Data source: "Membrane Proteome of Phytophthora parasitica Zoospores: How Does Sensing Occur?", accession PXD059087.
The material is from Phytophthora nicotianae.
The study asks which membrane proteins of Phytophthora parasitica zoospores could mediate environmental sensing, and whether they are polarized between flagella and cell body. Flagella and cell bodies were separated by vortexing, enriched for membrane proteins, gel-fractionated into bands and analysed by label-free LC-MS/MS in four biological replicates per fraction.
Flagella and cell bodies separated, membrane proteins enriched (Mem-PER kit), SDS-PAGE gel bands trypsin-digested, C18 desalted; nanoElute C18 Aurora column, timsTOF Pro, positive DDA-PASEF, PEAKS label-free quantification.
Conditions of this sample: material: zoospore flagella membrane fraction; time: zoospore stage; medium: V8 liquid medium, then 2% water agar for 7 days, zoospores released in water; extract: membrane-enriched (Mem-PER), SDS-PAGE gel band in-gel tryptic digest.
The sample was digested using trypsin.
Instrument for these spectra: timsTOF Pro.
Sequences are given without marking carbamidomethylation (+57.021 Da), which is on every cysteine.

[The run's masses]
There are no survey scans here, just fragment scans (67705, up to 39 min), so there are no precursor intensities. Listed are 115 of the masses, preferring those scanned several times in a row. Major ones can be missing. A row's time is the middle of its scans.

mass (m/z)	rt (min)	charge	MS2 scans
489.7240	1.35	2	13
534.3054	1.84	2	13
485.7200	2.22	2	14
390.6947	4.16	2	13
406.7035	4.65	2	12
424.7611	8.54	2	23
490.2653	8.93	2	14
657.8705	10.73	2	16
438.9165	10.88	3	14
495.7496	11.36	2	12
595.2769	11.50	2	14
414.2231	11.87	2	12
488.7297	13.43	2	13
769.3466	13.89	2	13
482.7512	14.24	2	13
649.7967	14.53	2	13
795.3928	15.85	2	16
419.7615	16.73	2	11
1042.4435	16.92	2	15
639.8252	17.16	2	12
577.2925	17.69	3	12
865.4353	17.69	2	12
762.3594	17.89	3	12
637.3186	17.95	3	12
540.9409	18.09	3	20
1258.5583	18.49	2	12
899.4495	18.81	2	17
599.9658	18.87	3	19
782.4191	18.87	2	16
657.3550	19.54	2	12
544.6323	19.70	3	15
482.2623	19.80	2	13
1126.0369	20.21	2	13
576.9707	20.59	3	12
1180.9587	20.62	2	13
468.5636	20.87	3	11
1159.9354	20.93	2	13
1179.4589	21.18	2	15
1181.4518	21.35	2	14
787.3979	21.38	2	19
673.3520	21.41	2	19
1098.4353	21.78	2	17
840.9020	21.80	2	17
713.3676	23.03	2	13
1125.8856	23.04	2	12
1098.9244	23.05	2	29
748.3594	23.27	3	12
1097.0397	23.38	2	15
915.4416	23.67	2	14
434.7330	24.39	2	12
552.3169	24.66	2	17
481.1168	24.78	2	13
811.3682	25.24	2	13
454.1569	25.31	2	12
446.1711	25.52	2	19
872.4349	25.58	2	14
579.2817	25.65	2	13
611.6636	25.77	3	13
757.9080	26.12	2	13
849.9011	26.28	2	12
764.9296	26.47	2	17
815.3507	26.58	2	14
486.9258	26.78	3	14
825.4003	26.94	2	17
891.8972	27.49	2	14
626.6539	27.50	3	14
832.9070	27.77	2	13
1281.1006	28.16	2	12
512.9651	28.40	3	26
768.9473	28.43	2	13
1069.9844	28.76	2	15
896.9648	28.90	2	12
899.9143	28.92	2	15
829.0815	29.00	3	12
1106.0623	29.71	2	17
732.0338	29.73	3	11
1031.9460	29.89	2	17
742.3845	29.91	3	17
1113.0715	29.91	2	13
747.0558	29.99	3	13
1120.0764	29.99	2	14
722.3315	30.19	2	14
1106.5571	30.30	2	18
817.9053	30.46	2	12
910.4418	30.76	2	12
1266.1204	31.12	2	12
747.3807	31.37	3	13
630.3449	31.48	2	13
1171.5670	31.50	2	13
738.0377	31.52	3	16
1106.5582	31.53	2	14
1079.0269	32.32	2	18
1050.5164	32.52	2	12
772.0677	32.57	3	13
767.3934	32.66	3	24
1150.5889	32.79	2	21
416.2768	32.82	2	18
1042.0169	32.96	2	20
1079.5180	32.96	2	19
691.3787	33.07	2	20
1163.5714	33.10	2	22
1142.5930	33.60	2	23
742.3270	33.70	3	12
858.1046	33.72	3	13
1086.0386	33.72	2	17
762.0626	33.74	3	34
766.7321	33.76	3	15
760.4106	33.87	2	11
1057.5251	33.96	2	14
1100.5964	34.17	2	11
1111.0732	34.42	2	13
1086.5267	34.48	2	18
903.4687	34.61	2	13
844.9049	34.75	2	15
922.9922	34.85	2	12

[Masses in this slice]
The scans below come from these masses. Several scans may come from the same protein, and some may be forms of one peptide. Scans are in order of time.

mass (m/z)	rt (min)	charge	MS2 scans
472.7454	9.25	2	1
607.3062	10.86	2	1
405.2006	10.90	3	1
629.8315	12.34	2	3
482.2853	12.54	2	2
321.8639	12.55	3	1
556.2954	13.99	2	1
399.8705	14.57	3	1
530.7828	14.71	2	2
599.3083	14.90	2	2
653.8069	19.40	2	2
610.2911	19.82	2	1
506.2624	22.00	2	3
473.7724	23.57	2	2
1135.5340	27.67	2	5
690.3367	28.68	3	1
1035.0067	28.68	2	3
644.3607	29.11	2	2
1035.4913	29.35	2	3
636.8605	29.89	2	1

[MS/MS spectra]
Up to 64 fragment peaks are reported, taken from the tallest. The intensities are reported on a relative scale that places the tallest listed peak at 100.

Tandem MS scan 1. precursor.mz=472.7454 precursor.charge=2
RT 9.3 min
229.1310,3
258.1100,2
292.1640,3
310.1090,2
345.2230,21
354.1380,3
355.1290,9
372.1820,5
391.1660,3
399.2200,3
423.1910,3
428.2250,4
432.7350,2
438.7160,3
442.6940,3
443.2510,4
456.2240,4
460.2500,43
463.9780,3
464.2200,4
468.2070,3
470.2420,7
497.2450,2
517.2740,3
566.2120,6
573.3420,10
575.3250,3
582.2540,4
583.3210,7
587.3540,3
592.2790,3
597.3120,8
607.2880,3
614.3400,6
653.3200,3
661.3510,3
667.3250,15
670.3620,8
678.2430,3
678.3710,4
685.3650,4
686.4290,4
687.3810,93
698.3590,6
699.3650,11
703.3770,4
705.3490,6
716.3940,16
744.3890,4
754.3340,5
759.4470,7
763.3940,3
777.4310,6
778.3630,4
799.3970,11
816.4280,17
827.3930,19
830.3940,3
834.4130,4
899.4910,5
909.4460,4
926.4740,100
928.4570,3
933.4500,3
Fragment assignments: 345.22 y3 | 460.25 y4 | 573.34 y5 | 687.38 y6 | 816.43 y7 | 258.11 b2 | 670.36 y6-NH3 | 799.40 y7-NH3 | 354.14 b3-H2O | 355.13 b3-NH3 | 468.21 b4-NH3 | 582.25 b5-H2O
Rank 1: QENLDAVR
Certainty: 0.99

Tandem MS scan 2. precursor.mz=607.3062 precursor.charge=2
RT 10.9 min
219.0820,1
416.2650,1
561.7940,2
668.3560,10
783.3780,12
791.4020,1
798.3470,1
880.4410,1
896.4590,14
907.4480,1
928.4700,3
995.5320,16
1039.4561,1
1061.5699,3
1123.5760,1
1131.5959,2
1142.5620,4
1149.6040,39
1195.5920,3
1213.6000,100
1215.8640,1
Fragment assignments: 416.27 y3 | 668.36 y5 | 783.38 y6 | 896.46 y7 | 995.53 y8 | 1142.56 y9 | 219.08 b2 | 798.35 b7 | 1213.60 precursor
Rank 1: AM(+15.99)VLDHDLQR
Certainty: 0.99

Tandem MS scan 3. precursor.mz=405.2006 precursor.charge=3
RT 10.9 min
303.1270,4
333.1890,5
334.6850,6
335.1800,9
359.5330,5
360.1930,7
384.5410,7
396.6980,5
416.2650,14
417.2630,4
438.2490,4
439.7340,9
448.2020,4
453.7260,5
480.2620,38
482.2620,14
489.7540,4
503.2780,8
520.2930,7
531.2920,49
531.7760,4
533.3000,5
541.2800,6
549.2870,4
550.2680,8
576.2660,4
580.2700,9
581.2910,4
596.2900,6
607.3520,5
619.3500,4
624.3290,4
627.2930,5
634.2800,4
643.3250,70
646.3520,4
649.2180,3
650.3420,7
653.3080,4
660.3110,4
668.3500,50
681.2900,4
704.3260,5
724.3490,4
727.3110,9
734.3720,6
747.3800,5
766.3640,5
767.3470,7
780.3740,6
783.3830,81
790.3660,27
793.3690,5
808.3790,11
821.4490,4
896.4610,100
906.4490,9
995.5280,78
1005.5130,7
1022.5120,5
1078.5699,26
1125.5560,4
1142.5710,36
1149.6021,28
The same neutral mass as scan 2, in a different charge state and at about the same time. Recurring here: scan 2's y3, y5, y6, y7, y8 and y9.
Fragment assignments: 416.27 y3 | 531.29 y4 | 668.35 y5 | 334.69 y5^2+ | 783.38 y6 | 896.46 y7 | 995.53 y8 | 1142.57 y9 | 650.34 y5-H2O | 766.36 y6-NH3 | 439.73 y7-H2O^2+ | 489.75 y8-NH3^2+ | 1078.57 y9-CH4SO | 1125.56 y9-NH3 | 482.26 b5-CH4SO
Rank 1: AM(+15.99)VLDHDLQR
Certainty: 0.90

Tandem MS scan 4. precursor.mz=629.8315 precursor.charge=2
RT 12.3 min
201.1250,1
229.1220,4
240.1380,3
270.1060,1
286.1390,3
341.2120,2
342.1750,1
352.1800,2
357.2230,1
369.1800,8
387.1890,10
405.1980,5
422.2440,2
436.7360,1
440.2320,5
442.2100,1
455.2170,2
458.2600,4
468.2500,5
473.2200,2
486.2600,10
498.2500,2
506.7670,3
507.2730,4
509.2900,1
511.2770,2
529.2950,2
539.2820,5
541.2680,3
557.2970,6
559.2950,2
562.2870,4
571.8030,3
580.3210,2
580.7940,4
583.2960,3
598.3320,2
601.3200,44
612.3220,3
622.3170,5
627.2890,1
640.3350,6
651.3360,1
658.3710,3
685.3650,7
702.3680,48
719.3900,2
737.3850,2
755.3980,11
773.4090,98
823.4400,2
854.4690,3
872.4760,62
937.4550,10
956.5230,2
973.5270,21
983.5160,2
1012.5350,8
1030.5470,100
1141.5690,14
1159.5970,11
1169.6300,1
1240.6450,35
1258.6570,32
Fragment assignments: 405.20 y3 | 601.32 y5 | 702.37 y6 | 773.41 y7 | 872.48 y8 | 436.74 y8^2+ | 973.53 y9 | 1030.55 y10 | 1159.60 y11 | 229.12 b2 | 286.14 b3 | 387.19 b4 | 486.26 b5 | 557.30 b6 | 755.40 b8 | 854.47 b9 | 983.52 b10 | 1012.54 y10-H2O | 506.77 y10-H2O^2+ | 507.27 y10-NH3^2+ | 1141.57 y11-H2O | 369.18 b4-H2O | 468.25 b5-H2O | 539.28 b6-H2O | 640.34 b7-H2O | 737.39 b8-H2O | 201.13 a2 | 458.26 a5 | 1258.66 precursor | 455.22 int PVEE
Rank 1: VEGTVATPVEEK
Certainty: 0.99

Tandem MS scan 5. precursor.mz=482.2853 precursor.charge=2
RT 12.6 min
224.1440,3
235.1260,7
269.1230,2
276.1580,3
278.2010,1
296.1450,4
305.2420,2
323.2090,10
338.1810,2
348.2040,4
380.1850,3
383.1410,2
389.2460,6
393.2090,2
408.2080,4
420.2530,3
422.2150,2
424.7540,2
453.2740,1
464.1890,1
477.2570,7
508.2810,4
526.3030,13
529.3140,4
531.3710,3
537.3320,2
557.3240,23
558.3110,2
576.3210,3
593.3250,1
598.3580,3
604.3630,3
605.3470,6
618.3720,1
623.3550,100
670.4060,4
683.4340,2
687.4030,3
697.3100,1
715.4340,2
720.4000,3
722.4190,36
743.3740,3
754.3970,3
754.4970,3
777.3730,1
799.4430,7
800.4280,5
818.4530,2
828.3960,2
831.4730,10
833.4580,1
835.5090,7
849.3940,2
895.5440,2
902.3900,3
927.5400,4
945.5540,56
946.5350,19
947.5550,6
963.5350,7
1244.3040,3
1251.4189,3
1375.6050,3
Fragment assignments: 276.16 y2 | 389.25 y3 | 526.30 y4 | 623.36 y5 | 722.42 y6 | 835.51 y7 | 605.35 y5-H2O | 224.14 b2-H2O | 323.21 b3-H2O | 557.32 b5-H2O | 558.31 b5-NH3 | 670.41 b6-H2O | 799.44 b7-H2O | 800.43 b7-NH3 | 348.20 int PHL
Rank 1: QLVPHLEK
Certainty: 0.99

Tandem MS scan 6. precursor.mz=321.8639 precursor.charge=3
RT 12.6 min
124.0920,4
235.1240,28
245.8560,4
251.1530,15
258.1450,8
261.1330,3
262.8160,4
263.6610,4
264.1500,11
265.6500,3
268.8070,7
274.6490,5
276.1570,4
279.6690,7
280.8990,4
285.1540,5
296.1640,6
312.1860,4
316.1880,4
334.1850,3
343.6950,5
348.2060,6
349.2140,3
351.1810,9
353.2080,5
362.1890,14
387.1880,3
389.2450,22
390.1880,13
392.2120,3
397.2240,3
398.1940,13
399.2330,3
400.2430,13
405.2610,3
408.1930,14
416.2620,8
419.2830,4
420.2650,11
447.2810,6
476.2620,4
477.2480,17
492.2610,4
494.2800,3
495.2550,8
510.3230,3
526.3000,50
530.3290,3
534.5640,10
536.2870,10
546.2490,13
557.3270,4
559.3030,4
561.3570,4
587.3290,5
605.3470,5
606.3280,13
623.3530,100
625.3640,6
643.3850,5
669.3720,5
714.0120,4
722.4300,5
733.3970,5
The same neutral mass as scan 5, in a different charge state and at about the same time. Recurring here: scan 5's y2, y3, y4, y5 and y6.
Fragment assignments: 276.16 y2 | 389.25 y3 | 526.30 y4 | 623.35 y5 | 312.19 y5^2+ | 722.43 y6 | 258.15 y2-H2O | 605.35 y5-H2O | 606.33 y5-NH3 | 353.21 y6-NH3^2+ | 420.27 b4-H2O | 557.33 b5-H2O | 316.19 precursor-NH3^3+ | 348.21 int PHL | 477.25 int PHLE
Rank 1: QLVPHLEK
Certainty: 0.90

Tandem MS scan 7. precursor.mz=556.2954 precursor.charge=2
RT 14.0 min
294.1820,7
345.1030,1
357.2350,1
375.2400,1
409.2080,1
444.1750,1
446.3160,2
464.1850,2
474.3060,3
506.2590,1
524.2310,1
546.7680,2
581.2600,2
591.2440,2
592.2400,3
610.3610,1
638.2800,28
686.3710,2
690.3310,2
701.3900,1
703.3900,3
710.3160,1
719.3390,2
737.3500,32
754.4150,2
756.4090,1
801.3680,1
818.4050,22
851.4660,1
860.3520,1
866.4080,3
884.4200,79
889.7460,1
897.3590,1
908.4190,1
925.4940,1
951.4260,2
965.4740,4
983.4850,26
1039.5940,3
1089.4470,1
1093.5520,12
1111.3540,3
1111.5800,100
Fragment assignments: 294.18 y2 | 409.21 y3 | 524.23 y4 | 581.26 y5 | 638.28 y6 | 737.35 y7 | 884.42 y8 | 983.49 y9 | 375.24 b3 | 474.31 b4 | 703.39 b7 | 818.41 b8 | 965.47 b9 | 719.34 y7-H2O | 866.41 y8-H2O | 357.24 b3-H2O | 801.37 b8-NH3 | 446.32 a4 | 1111.58 precursor | 345.10 int GGDD
Rank 1: KVFVGGDDFK
Certainty: 0.99

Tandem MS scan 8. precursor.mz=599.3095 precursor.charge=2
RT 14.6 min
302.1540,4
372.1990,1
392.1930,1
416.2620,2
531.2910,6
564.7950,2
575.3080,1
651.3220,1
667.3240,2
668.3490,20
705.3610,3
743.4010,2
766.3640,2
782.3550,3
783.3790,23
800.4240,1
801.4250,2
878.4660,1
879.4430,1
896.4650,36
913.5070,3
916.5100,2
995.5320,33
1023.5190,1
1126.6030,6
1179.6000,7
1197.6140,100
Relative to scan 3, the neutral mass is about 15.98 Da lighter. Shared peaks include that scan's y3, y4, y5, y6, y7 and y8.
Fragment assignments: 416.26 y3 | 531.29 y4 | 668.35 y5 | 783.38 y6 | 392.19 y6^2+ | 896.47 y7 | 995.53 y8 | 302.15 b3 | 667.32 b6 | 782.36 b7 | 651.32 y5-NH3 | 879.44 y7-NH3 | 1197.61 precursor
Rank 1: AMVLDHDLQR
Certainty: 0.99

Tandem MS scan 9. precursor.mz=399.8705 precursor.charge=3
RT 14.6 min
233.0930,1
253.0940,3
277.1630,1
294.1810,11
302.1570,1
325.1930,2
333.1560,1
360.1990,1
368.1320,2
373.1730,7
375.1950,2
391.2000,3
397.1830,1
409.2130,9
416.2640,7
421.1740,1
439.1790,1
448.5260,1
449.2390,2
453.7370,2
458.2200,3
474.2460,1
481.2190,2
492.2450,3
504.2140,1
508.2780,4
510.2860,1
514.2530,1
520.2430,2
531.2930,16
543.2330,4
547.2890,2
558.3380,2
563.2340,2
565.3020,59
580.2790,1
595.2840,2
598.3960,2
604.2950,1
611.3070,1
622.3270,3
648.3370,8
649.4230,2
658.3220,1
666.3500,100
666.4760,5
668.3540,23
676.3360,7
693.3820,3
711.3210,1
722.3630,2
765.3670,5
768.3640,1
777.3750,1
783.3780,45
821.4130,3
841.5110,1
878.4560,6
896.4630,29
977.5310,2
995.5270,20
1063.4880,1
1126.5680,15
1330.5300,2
The same neutral mass as scan 8, at another charge and at about the same time. Shared peaks include that scan's b3, y3, y4, y5, y6, y7 and y8.
Fragment assignments: 416.26 y3 | 531.29 y4 | 668.35 y5 | 783.38 y6 | 896.46 y7 | 995.53 y8 | 1126.57 y9 | 302.16 b3 | 514.25 y4-NH3 | 765.37 y6-H2O | 878.46 y7-H2O | 977.53 y8-H2O
Rank 1: AMVLDHDLQR
Certainty: 0.90

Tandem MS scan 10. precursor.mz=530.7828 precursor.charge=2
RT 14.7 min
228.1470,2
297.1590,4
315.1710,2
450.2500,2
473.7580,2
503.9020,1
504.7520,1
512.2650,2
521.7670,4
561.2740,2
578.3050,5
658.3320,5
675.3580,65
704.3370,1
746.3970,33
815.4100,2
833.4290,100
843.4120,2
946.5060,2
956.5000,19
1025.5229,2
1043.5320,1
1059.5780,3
Fragment assignments: 450.25 y3 | 578.31 y4 | 675.36 y5 | 746.40 y6 | 833.43 y7 | 946.51 y8 | 473.76 y8^2+ | 315.17 b3 | 561.27 y4-NH3 | 658.33 y5-NH3 | 815.41 y7-H2O | 297.16 b3-H2O | 521.77 precursor-H2O^2+
Rank 1: NLSAPQQFR
Certainty: 0.99

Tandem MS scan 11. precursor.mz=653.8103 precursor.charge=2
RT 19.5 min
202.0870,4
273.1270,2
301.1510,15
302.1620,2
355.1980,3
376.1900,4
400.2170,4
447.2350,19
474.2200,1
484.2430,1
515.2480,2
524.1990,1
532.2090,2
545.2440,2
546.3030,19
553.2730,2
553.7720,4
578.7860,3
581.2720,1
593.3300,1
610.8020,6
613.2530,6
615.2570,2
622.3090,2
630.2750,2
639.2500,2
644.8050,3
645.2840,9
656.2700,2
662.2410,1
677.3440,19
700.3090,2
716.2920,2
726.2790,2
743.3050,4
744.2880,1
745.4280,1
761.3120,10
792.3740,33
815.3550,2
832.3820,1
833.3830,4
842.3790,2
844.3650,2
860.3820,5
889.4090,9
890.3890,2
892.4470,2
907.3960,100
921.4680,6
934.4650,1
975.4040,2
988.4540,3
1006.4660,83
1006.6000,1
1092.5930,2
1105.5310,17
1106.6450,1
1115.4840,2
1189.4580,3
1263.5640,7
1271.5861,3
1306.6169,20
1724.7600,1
Fragment assignments: 376.19 y3 | 447.24 y4 | 546.30 y5 | 677.34 y6 | 792.37 y7 | 907.40 y8 | 1006.47 y9 | 1105.53 y10 | 553.27 y10^2+ | 301.15 b3 | 400.22 b4 | 515.25 b5 | 630.28 b6 | 761.31 b7 | 860.38 b8 | 988.45 y9-H2O | 613.25 b6-NH3 | 743.31 b7-H2O | 744.29 b7-NH3 | 842.38 b8-H2O | 1115.48 b11-NH3 | 644.81 precursor-H2O^2+ | 645.28 precursor-NH3^2+ | 1306.62 precursor
Rank 1: SNVVDDMVASNR
Certainty: 0.99

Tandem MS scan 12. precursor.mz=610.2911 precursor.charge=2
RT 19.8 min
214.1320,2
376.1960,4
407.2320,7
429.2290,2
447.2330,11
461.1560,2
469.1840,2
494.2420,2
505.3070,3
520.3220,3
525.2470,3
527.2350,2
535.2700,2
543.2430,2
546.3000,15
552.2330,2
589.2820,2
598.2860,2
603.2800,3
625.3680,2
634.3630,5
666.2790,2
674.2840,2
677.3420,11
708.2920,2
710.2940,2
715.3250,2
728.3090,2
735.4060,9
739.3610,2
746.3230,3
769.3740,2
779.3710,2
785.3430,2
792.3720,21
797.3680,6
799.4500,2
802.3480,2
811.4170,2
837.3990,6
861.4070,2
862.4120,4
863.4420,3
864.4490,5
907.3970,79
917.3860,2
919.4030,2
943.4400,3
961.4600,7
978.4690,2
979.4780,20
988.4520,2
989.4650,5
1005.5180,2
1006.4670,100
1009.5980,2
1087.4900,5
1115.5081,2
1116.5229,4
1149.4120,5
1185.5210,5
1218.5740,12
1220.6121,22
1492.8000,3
Relative to scan 11, this peptide measures about 87.04 Da lighter. Recurring here: that scan's y3, y4, y5, y6, y7, y8 and y9. Moved by the same mass: scan 11's b6 to 543.24 (b5 here), b7 to 674.28 (b6 here).
Fragment assignments: 376.20 y3 | 447.23 y4 | 546.30 y5 | 677.34 y6 | 792.37 y7 | 907.40 y8 | 1006.47 y9 | 543.24 b5 | 674.28 b6 | 988.45 y9-H2O
Rank 1: NVVDDMVASNR
Certainty: 0.99

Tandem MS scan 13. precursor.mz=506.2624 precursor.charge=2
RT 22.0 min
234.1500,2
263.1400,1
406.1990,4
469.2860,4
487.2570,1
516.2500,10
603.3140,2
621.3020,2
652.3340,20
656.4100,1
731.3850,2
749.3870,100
Fragment assignments: 406.20 y4 | 652.33 y6 | 749.39 y7 | 263.14 b2 | 487.26 y5-H2O | 731.39 y7-H2O
Rank 1: YVPFVGDSK
Certainty: 0.90

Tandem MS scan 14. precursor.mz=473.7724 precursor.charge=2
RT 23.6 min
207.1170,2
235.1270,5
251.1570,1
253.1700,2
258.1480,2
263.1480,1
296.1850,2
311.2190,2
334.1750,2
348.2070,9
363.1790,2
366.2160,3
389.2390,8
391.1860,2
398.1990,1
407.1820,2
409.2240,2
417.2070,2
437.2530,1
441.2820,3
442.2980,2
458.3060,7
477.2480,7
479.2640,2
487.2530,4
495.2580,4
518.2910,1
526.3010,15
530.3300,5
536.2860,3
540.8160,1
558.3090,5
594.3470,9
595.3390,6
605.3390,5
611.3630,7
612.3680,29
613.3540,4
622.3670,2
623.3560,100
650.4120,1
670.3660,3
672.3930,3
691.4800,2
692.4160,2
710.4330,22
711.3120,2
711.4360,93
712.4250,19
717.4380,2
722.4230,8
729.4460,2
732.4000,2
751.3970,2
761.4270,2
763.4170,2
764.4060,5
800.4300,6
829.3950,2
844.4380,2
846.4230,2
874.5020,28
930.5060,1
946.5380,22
Against scan 5, the neutral mass is about 17.03 Da lighter. Recurring here: scan 5's y3, y4, y5 and y6.
Fragment assignments: 389.24 y3 | 526.30 y4 | 623.36 y5 | 722.42 y6 | 558.31 b5 | 800.43 b7 | 258.15 y2-H2O | 605.34 y5-H2O | 946.54 precursor | 348.21 int PHL | 477.25 int PHLE
Rank 1: (-17.03)-QLVPHLEK
Certainty: 0.98

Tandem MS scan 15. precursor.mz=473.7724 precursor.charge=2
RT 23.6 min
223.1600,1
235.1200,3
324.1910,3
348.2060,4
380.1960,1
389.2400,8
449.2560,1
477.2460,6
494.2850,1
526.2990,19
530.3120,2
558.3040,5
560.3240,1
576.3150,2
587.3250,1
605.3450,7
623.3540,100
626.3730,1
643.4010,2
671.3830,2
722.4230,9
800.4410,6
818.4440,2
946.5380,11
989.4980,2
The same precursor as scan 14 and at about the same time. The peaks in common include that scan's b5, b7, y3, y4, y5 and y6.
Fragment assignments: 389.24 y3 | 526.30 y4 | 623.35 y5 | 722.42 y6 | 324.19 b3 | 558.30 b5 | 671.38 b6 | 800.44 b7 | 605.35 y5-H2O | 530.31 a5 | 946.54 precursor | 235.12 int PH | 348.21 int PHL | 380.20 int HLE | 477.25 int PHLE
Rank 1: (-17.03)-QLVPHLEK
Certainty: 0.99

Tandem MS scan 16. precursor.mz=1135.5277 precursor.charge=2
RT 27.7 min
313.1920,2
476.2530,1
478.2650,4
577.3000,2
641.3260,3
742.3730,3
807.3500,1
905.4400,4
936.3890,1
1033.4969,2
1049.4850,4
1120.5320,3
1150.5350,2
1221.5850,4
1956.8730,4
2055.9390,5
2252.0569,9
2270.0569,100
Fragment assignments: 478.27 y4 | 641.33 y5 | 742.37 y6 | 905.44 y7 | 1033.50 y8 | 1120.53 y9 | 1221.59 y10 | 313.19 b3 | 476.25 b4 | 577.30 b5 | 807.35 b7 | 936.39 b8 | 1049.49 b9 | 1150.54 b10 | 2270.06 precursor
Rank 1: NVVYTDDEITSQYTYTTTR
Certainty: 0.99

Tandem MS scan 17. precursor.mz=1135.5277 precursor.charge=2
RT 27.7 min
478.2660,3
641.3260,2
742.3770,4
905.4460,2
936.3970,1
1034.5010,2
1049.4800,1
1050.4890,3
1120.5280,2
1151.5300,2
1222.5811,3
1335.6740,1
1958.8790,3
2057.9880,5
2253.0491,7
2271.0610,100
The same precursor as scan 16 and at about the same time. Shared peaks include scan 16's b8, b9, y4, y5, y6, y7 and y9.
Fragment assignments: 478.27 y4 | 641.33 y5 | 742.38 y6 | 905.45 y7 | 1120.53 y9 | 936.40 b8 | 1049.48 b9
Rank 1: NVVYTDDEITSQYTYTTTR
Certainty: 0.90

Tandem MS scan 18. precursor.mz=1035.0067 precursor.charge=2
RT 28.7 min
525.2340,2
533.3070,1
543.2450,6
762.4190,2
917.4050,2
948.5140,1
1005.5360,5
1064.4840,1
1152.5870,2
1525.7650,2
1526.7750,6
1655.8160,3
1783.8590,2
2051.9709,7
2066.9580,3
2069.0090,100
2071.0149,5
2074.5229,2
Fragment assignments: 533.31 y5 | 762.42 y7 | 948.51 y9 | 1005.54 y10 | 1152.59 y11 | 1526.78 y14 | 1655.82 y15 | 1783.86 y16 | 543.25 b5 | 917.41 b8 | 1064.48 b9 | 525.23 b5-H2O | 2069.01 precursor
Rank 1: EGVQEPNYFGSVTQASTVR
Certainty: 0.90

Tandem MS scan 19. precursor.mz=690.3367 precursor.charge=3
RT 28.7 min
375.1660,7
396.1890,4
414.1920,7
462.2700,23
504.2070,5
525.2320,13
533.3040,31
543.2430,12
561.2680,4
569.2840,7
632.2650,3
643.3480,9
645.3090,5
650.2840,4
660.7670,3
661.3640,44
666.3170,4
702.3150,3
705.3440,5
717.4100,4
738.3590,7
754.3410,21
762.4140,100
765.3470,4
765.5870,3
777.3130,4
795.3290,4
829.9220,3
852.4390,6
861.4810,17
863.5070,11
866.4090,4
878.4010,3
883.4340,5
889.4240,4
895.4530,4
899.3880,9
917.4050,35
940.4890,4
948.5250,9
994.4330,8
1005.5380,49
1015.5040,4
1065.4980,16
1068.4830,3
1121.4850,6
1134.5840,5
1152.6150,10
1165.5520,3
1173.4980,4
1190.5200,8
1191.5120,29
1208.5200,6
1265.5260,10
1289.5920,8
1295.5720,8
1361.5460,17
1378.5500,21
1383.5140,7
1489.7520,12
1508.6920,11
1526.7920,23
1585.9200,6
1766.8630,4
The same neutral mass as scan 18, at another charge and at about the same time. Recurring here: that scan's b5, b8, y5, y7, y9 and y10.
Fragment assignments: 462.27 y4 | 533.30 y5 | 661.36 y6 | 762.41 y7 | 861.48 y8 | 948.53 y9 | 1005.54 y10 | 1152.62 y11 | 543.24 b5 | 754.34 b7 | 917.41 b8 | 1121.49 b10 | 1208.52 b11 | 643.35 y6-H2O | 1134.58 y11-H2O | 1766.86 y16-NH3 | 883.43 y16-H2O^2+ | 396.19 b4-H2O | 525.23 b5-H2O | 899.39 b8-H2O | 1190.52 b11-H2O | 1191.51 b11-NH3 | 1289.59 b12-H2O | 375.17 int PNY | 504.21 int EPNY
Rank 1: EGVQEPNYFGSVTQASTVR
Certainty: 0.99

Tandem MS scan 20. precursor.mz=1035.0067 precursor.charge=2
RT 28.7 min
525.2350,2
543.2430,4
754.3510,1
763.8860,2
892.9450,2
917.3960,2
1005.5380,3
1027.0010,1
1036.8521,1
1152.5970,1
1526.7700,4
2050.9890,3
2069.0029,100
Same precursor as scan 18 and at about the same time. The peaks in common include scan 18's b5, b8, y10, y11 and y14.
Fragment assignments: 1005.54 y10 | 1152.60 y11 | 1526.77 y14 | 763.89 y14^2+ | 543.24 b5 | 754.35 b7 | 917.40 b8 | 525.24 b5-H2O | 2069.00 precursor
Rank 1: EGVQEPNYFGSVTQASTVR
Certainty: 0.60

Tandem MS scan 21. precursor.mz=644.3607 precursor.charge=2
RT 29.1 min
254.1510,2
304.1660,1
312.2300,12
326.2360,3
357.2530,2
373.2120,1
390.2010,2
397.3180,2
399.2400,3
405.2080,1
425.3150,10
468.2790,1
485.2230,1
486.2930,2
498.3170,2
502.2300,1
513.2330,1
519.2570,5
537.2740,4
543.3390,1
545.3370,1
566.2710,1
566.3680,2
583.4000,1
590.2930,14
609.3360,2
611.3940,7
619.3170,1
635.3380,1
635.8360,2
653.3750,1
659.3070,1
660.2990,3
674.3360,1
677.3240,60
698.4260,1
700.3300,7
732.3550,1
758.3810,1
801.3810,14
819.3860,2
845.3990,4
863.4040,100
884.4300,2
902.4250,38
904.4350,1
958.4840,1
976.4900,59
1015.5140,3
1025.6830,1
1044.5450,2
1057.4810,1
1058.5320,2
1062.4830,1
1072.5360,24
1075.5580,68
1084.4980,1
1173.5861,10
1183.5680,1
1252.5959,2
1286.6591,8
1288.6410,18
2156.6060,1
Fragment assignments: 304.17 y2 | 405.21 y3 | 519.26 y4 | 590.29 y5 | 677.32 y6 | 863.40 y7 | 976.49 y8 | 1075.56 y9 | 312.23 b3 | 425.32 b4 | 611.39 b5 | 698.43 b6 | 502.23 y4-NH3 | 660.30 y6-NH3 | 845.40 y7-H2O | 958.48 y8-H2O | 1058.53 y9-NH3 | 397.32 a4 | 583.40 a5 | 399.24 int VLW
Rank 1: VIVLWSANTER
Certainty: 0.99
Likely co-fragmented peptide: LTGITTYFADGK, 2+, precursor 643.84. Ions: 390.20 y4 | 486.29 b5 | 700.33 y6 | 801.38 y7 | 902.43 y8 | 1015.51 y9 | 1072.54 y10 | 1173.59 y11

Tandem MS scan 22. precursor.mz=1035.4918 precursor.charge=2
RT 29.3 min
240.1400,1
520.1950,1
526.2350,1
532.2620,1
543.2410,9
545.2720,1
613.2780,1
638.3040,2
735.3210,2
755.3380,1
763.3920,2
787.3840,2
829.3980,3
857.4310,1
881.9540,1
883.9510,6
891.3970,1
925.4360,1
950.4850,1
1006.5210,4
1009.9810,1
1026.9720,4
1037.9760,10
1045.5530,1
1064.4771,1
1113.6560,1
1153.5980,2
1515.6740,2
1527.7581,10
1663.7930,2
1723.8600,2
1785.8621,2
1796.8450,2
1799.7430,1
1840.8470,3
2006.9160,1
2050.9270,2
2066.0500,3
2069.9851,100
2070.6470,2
Compared with scan 18, the neutral mass is about 0.97 Da heavier. The peaks in common include that scan's b5 and b9. Moved by the same mass: scan 18's y7 to 763.39, y10 to 1006.52, y14 to 1527.76.
Fragment assignments: 763.39 y7 | 1006.52 y10 | 1153.60 y11 | 1527.76 y14 | 543.24 b5 | 1064.48 b9 | 1026.97 precursor-NH3^2+ | 2069.99 precursor
Rank 1: EGVQEPNYFGSVTQ(+0.98)ASTVR
Certainty: 0.50

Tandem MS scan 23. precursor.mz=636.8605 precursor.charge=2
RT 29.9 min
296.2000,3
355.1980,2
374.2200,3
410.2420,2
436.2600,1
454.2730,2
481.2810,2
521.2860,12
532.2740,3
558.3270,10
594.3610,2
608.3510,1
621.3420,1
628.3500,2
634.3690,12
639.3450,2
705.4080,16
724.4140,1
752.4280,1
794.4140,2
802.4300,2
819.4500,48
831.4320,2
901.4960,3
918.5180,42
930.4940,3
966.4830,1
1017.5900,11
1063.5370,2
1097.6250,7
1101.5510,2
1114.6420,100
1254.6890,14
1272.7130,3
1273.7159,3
Fragment assignments: 374.22 y3 | 521.29 y4 | 634.37 y5 | 705.41 y6 | 819.45 y7 | 918.52 y8 | 1017.59 y9 | 1114.64 y10 | 608.35 y11^2+ | 355.20 b4 | 454.27 b5 | 639.35 b7 | 752.43 b8 | 802.43 y7-NH3 | 901.50 y8-NH3 | 1097.63 y10-NH3 | 436.26 b5-H2O | 621.34 b7-H2O | 628.35 precursor-NH3^2+ | 1272.71 precursor | 296.20 int PVV | 410.24 int PVVN | 481.28 int PVVNA | 594.36 int PVVNAL | 1273.72 precursor M+1
Rank 1: GTPVVNALFAQR
Certainty: 0.99

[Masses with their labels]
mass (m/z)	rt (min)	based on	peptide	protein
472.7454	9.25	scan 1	QENLDAVR	inositol-3-phosphate synthase (A0A0W8DP96)
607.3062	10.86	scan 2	AM(+15.99)VLDHDLQR	inositol-3-phosphate synthase (A0A0W8DP96)
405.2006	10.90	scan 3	AM(+15.99)VLDHDLQR	inositol-3-phosphate synthase (A0A0W8DP96)
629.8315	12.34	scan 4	VEGTVATPVEEK	inositol-3-phosphate synthase (A0A0W8DP96)
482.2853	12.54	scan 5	QLVPHLEK	inositol-3-phosphate synthase (A0A0W8DP96)
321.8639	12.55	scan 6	QLVPHLEK	inositol-3-phosphate synthase (A0A0W8DP96)
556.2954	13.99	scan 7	KVFVGGDDFK	inositol-3-phosphate synthase (A0A0W8DP96)
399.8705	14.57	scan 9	AMVLDHDLQR	inositol-3-phosphate synthase (A0A0W8DP96)
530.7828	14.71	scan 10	NLSAPQQFR	inositol-3-phosphate synthase (A0A0W8DP96)
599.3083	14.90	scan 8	AMVLDHDLQR	inositol-3-phosphate synthase (A0A0W8DP96)
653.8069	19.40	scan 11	SNVVDDMVASNR	inositol-3-phosphate synthase (A0A0W8DP96)
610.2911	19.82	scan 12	NVVDDMVASNR	inositol-3-phosphate synthase (A0A0W8DP96)
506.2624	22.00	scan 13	YVPFVGDSK	inositol-3-phosphate synthase (A0A0W8DP96)
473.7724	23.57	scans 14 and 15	(-17.03)-QLVPHLEK	inositol-3-phosphate synthase (A0A0W8DP96)
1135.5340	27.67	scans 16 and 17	NVVYTDDEITSQYTYTTTR	inositol-3-phosphate synthase (A0A0W8DP96)
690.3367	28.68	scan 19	EGVQEPNYFGSVTQASTVR	inositol-3-phosphate synthase (A0A0W8DP96)
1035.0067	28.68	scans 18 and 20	EGVQEPNYFGSVTQASTVR	inositol-3-phosphate synthase (A0A0W8DP96)
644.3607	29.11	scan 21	VIVLWSANTER	inositol-3-phosphate synthase (A0A0W8DP96)
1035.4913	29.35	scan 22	EGVQEPNYFGSVTQ(+0.98)ASTVR (uncertain)	inositol-3-phosphate synthase (A0A0W8DP96), if the peptide is right
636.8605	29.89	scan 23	GTPVVNALFAQR	inositol-3-phosphate synthase (A0A0W8DP96)

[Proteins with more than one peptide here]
- Scans 1, 2, 3, 4, 5, 6, 7, 8, 9, 10, 11, 12, 13, 14, 15, 16, 17, 18, 19, 21 and 23: 13 peptides of inositol-3-phosphate synthase (AM588_10007523, A0A0W8DP96). These scans cover residues 17-47, 91-109, 154-171, 201-208, 223-233, 297-306, 343-351, 358-369, 386-394 and 473-484 of its 517 residues. Scans 20 and 22 may belong here too.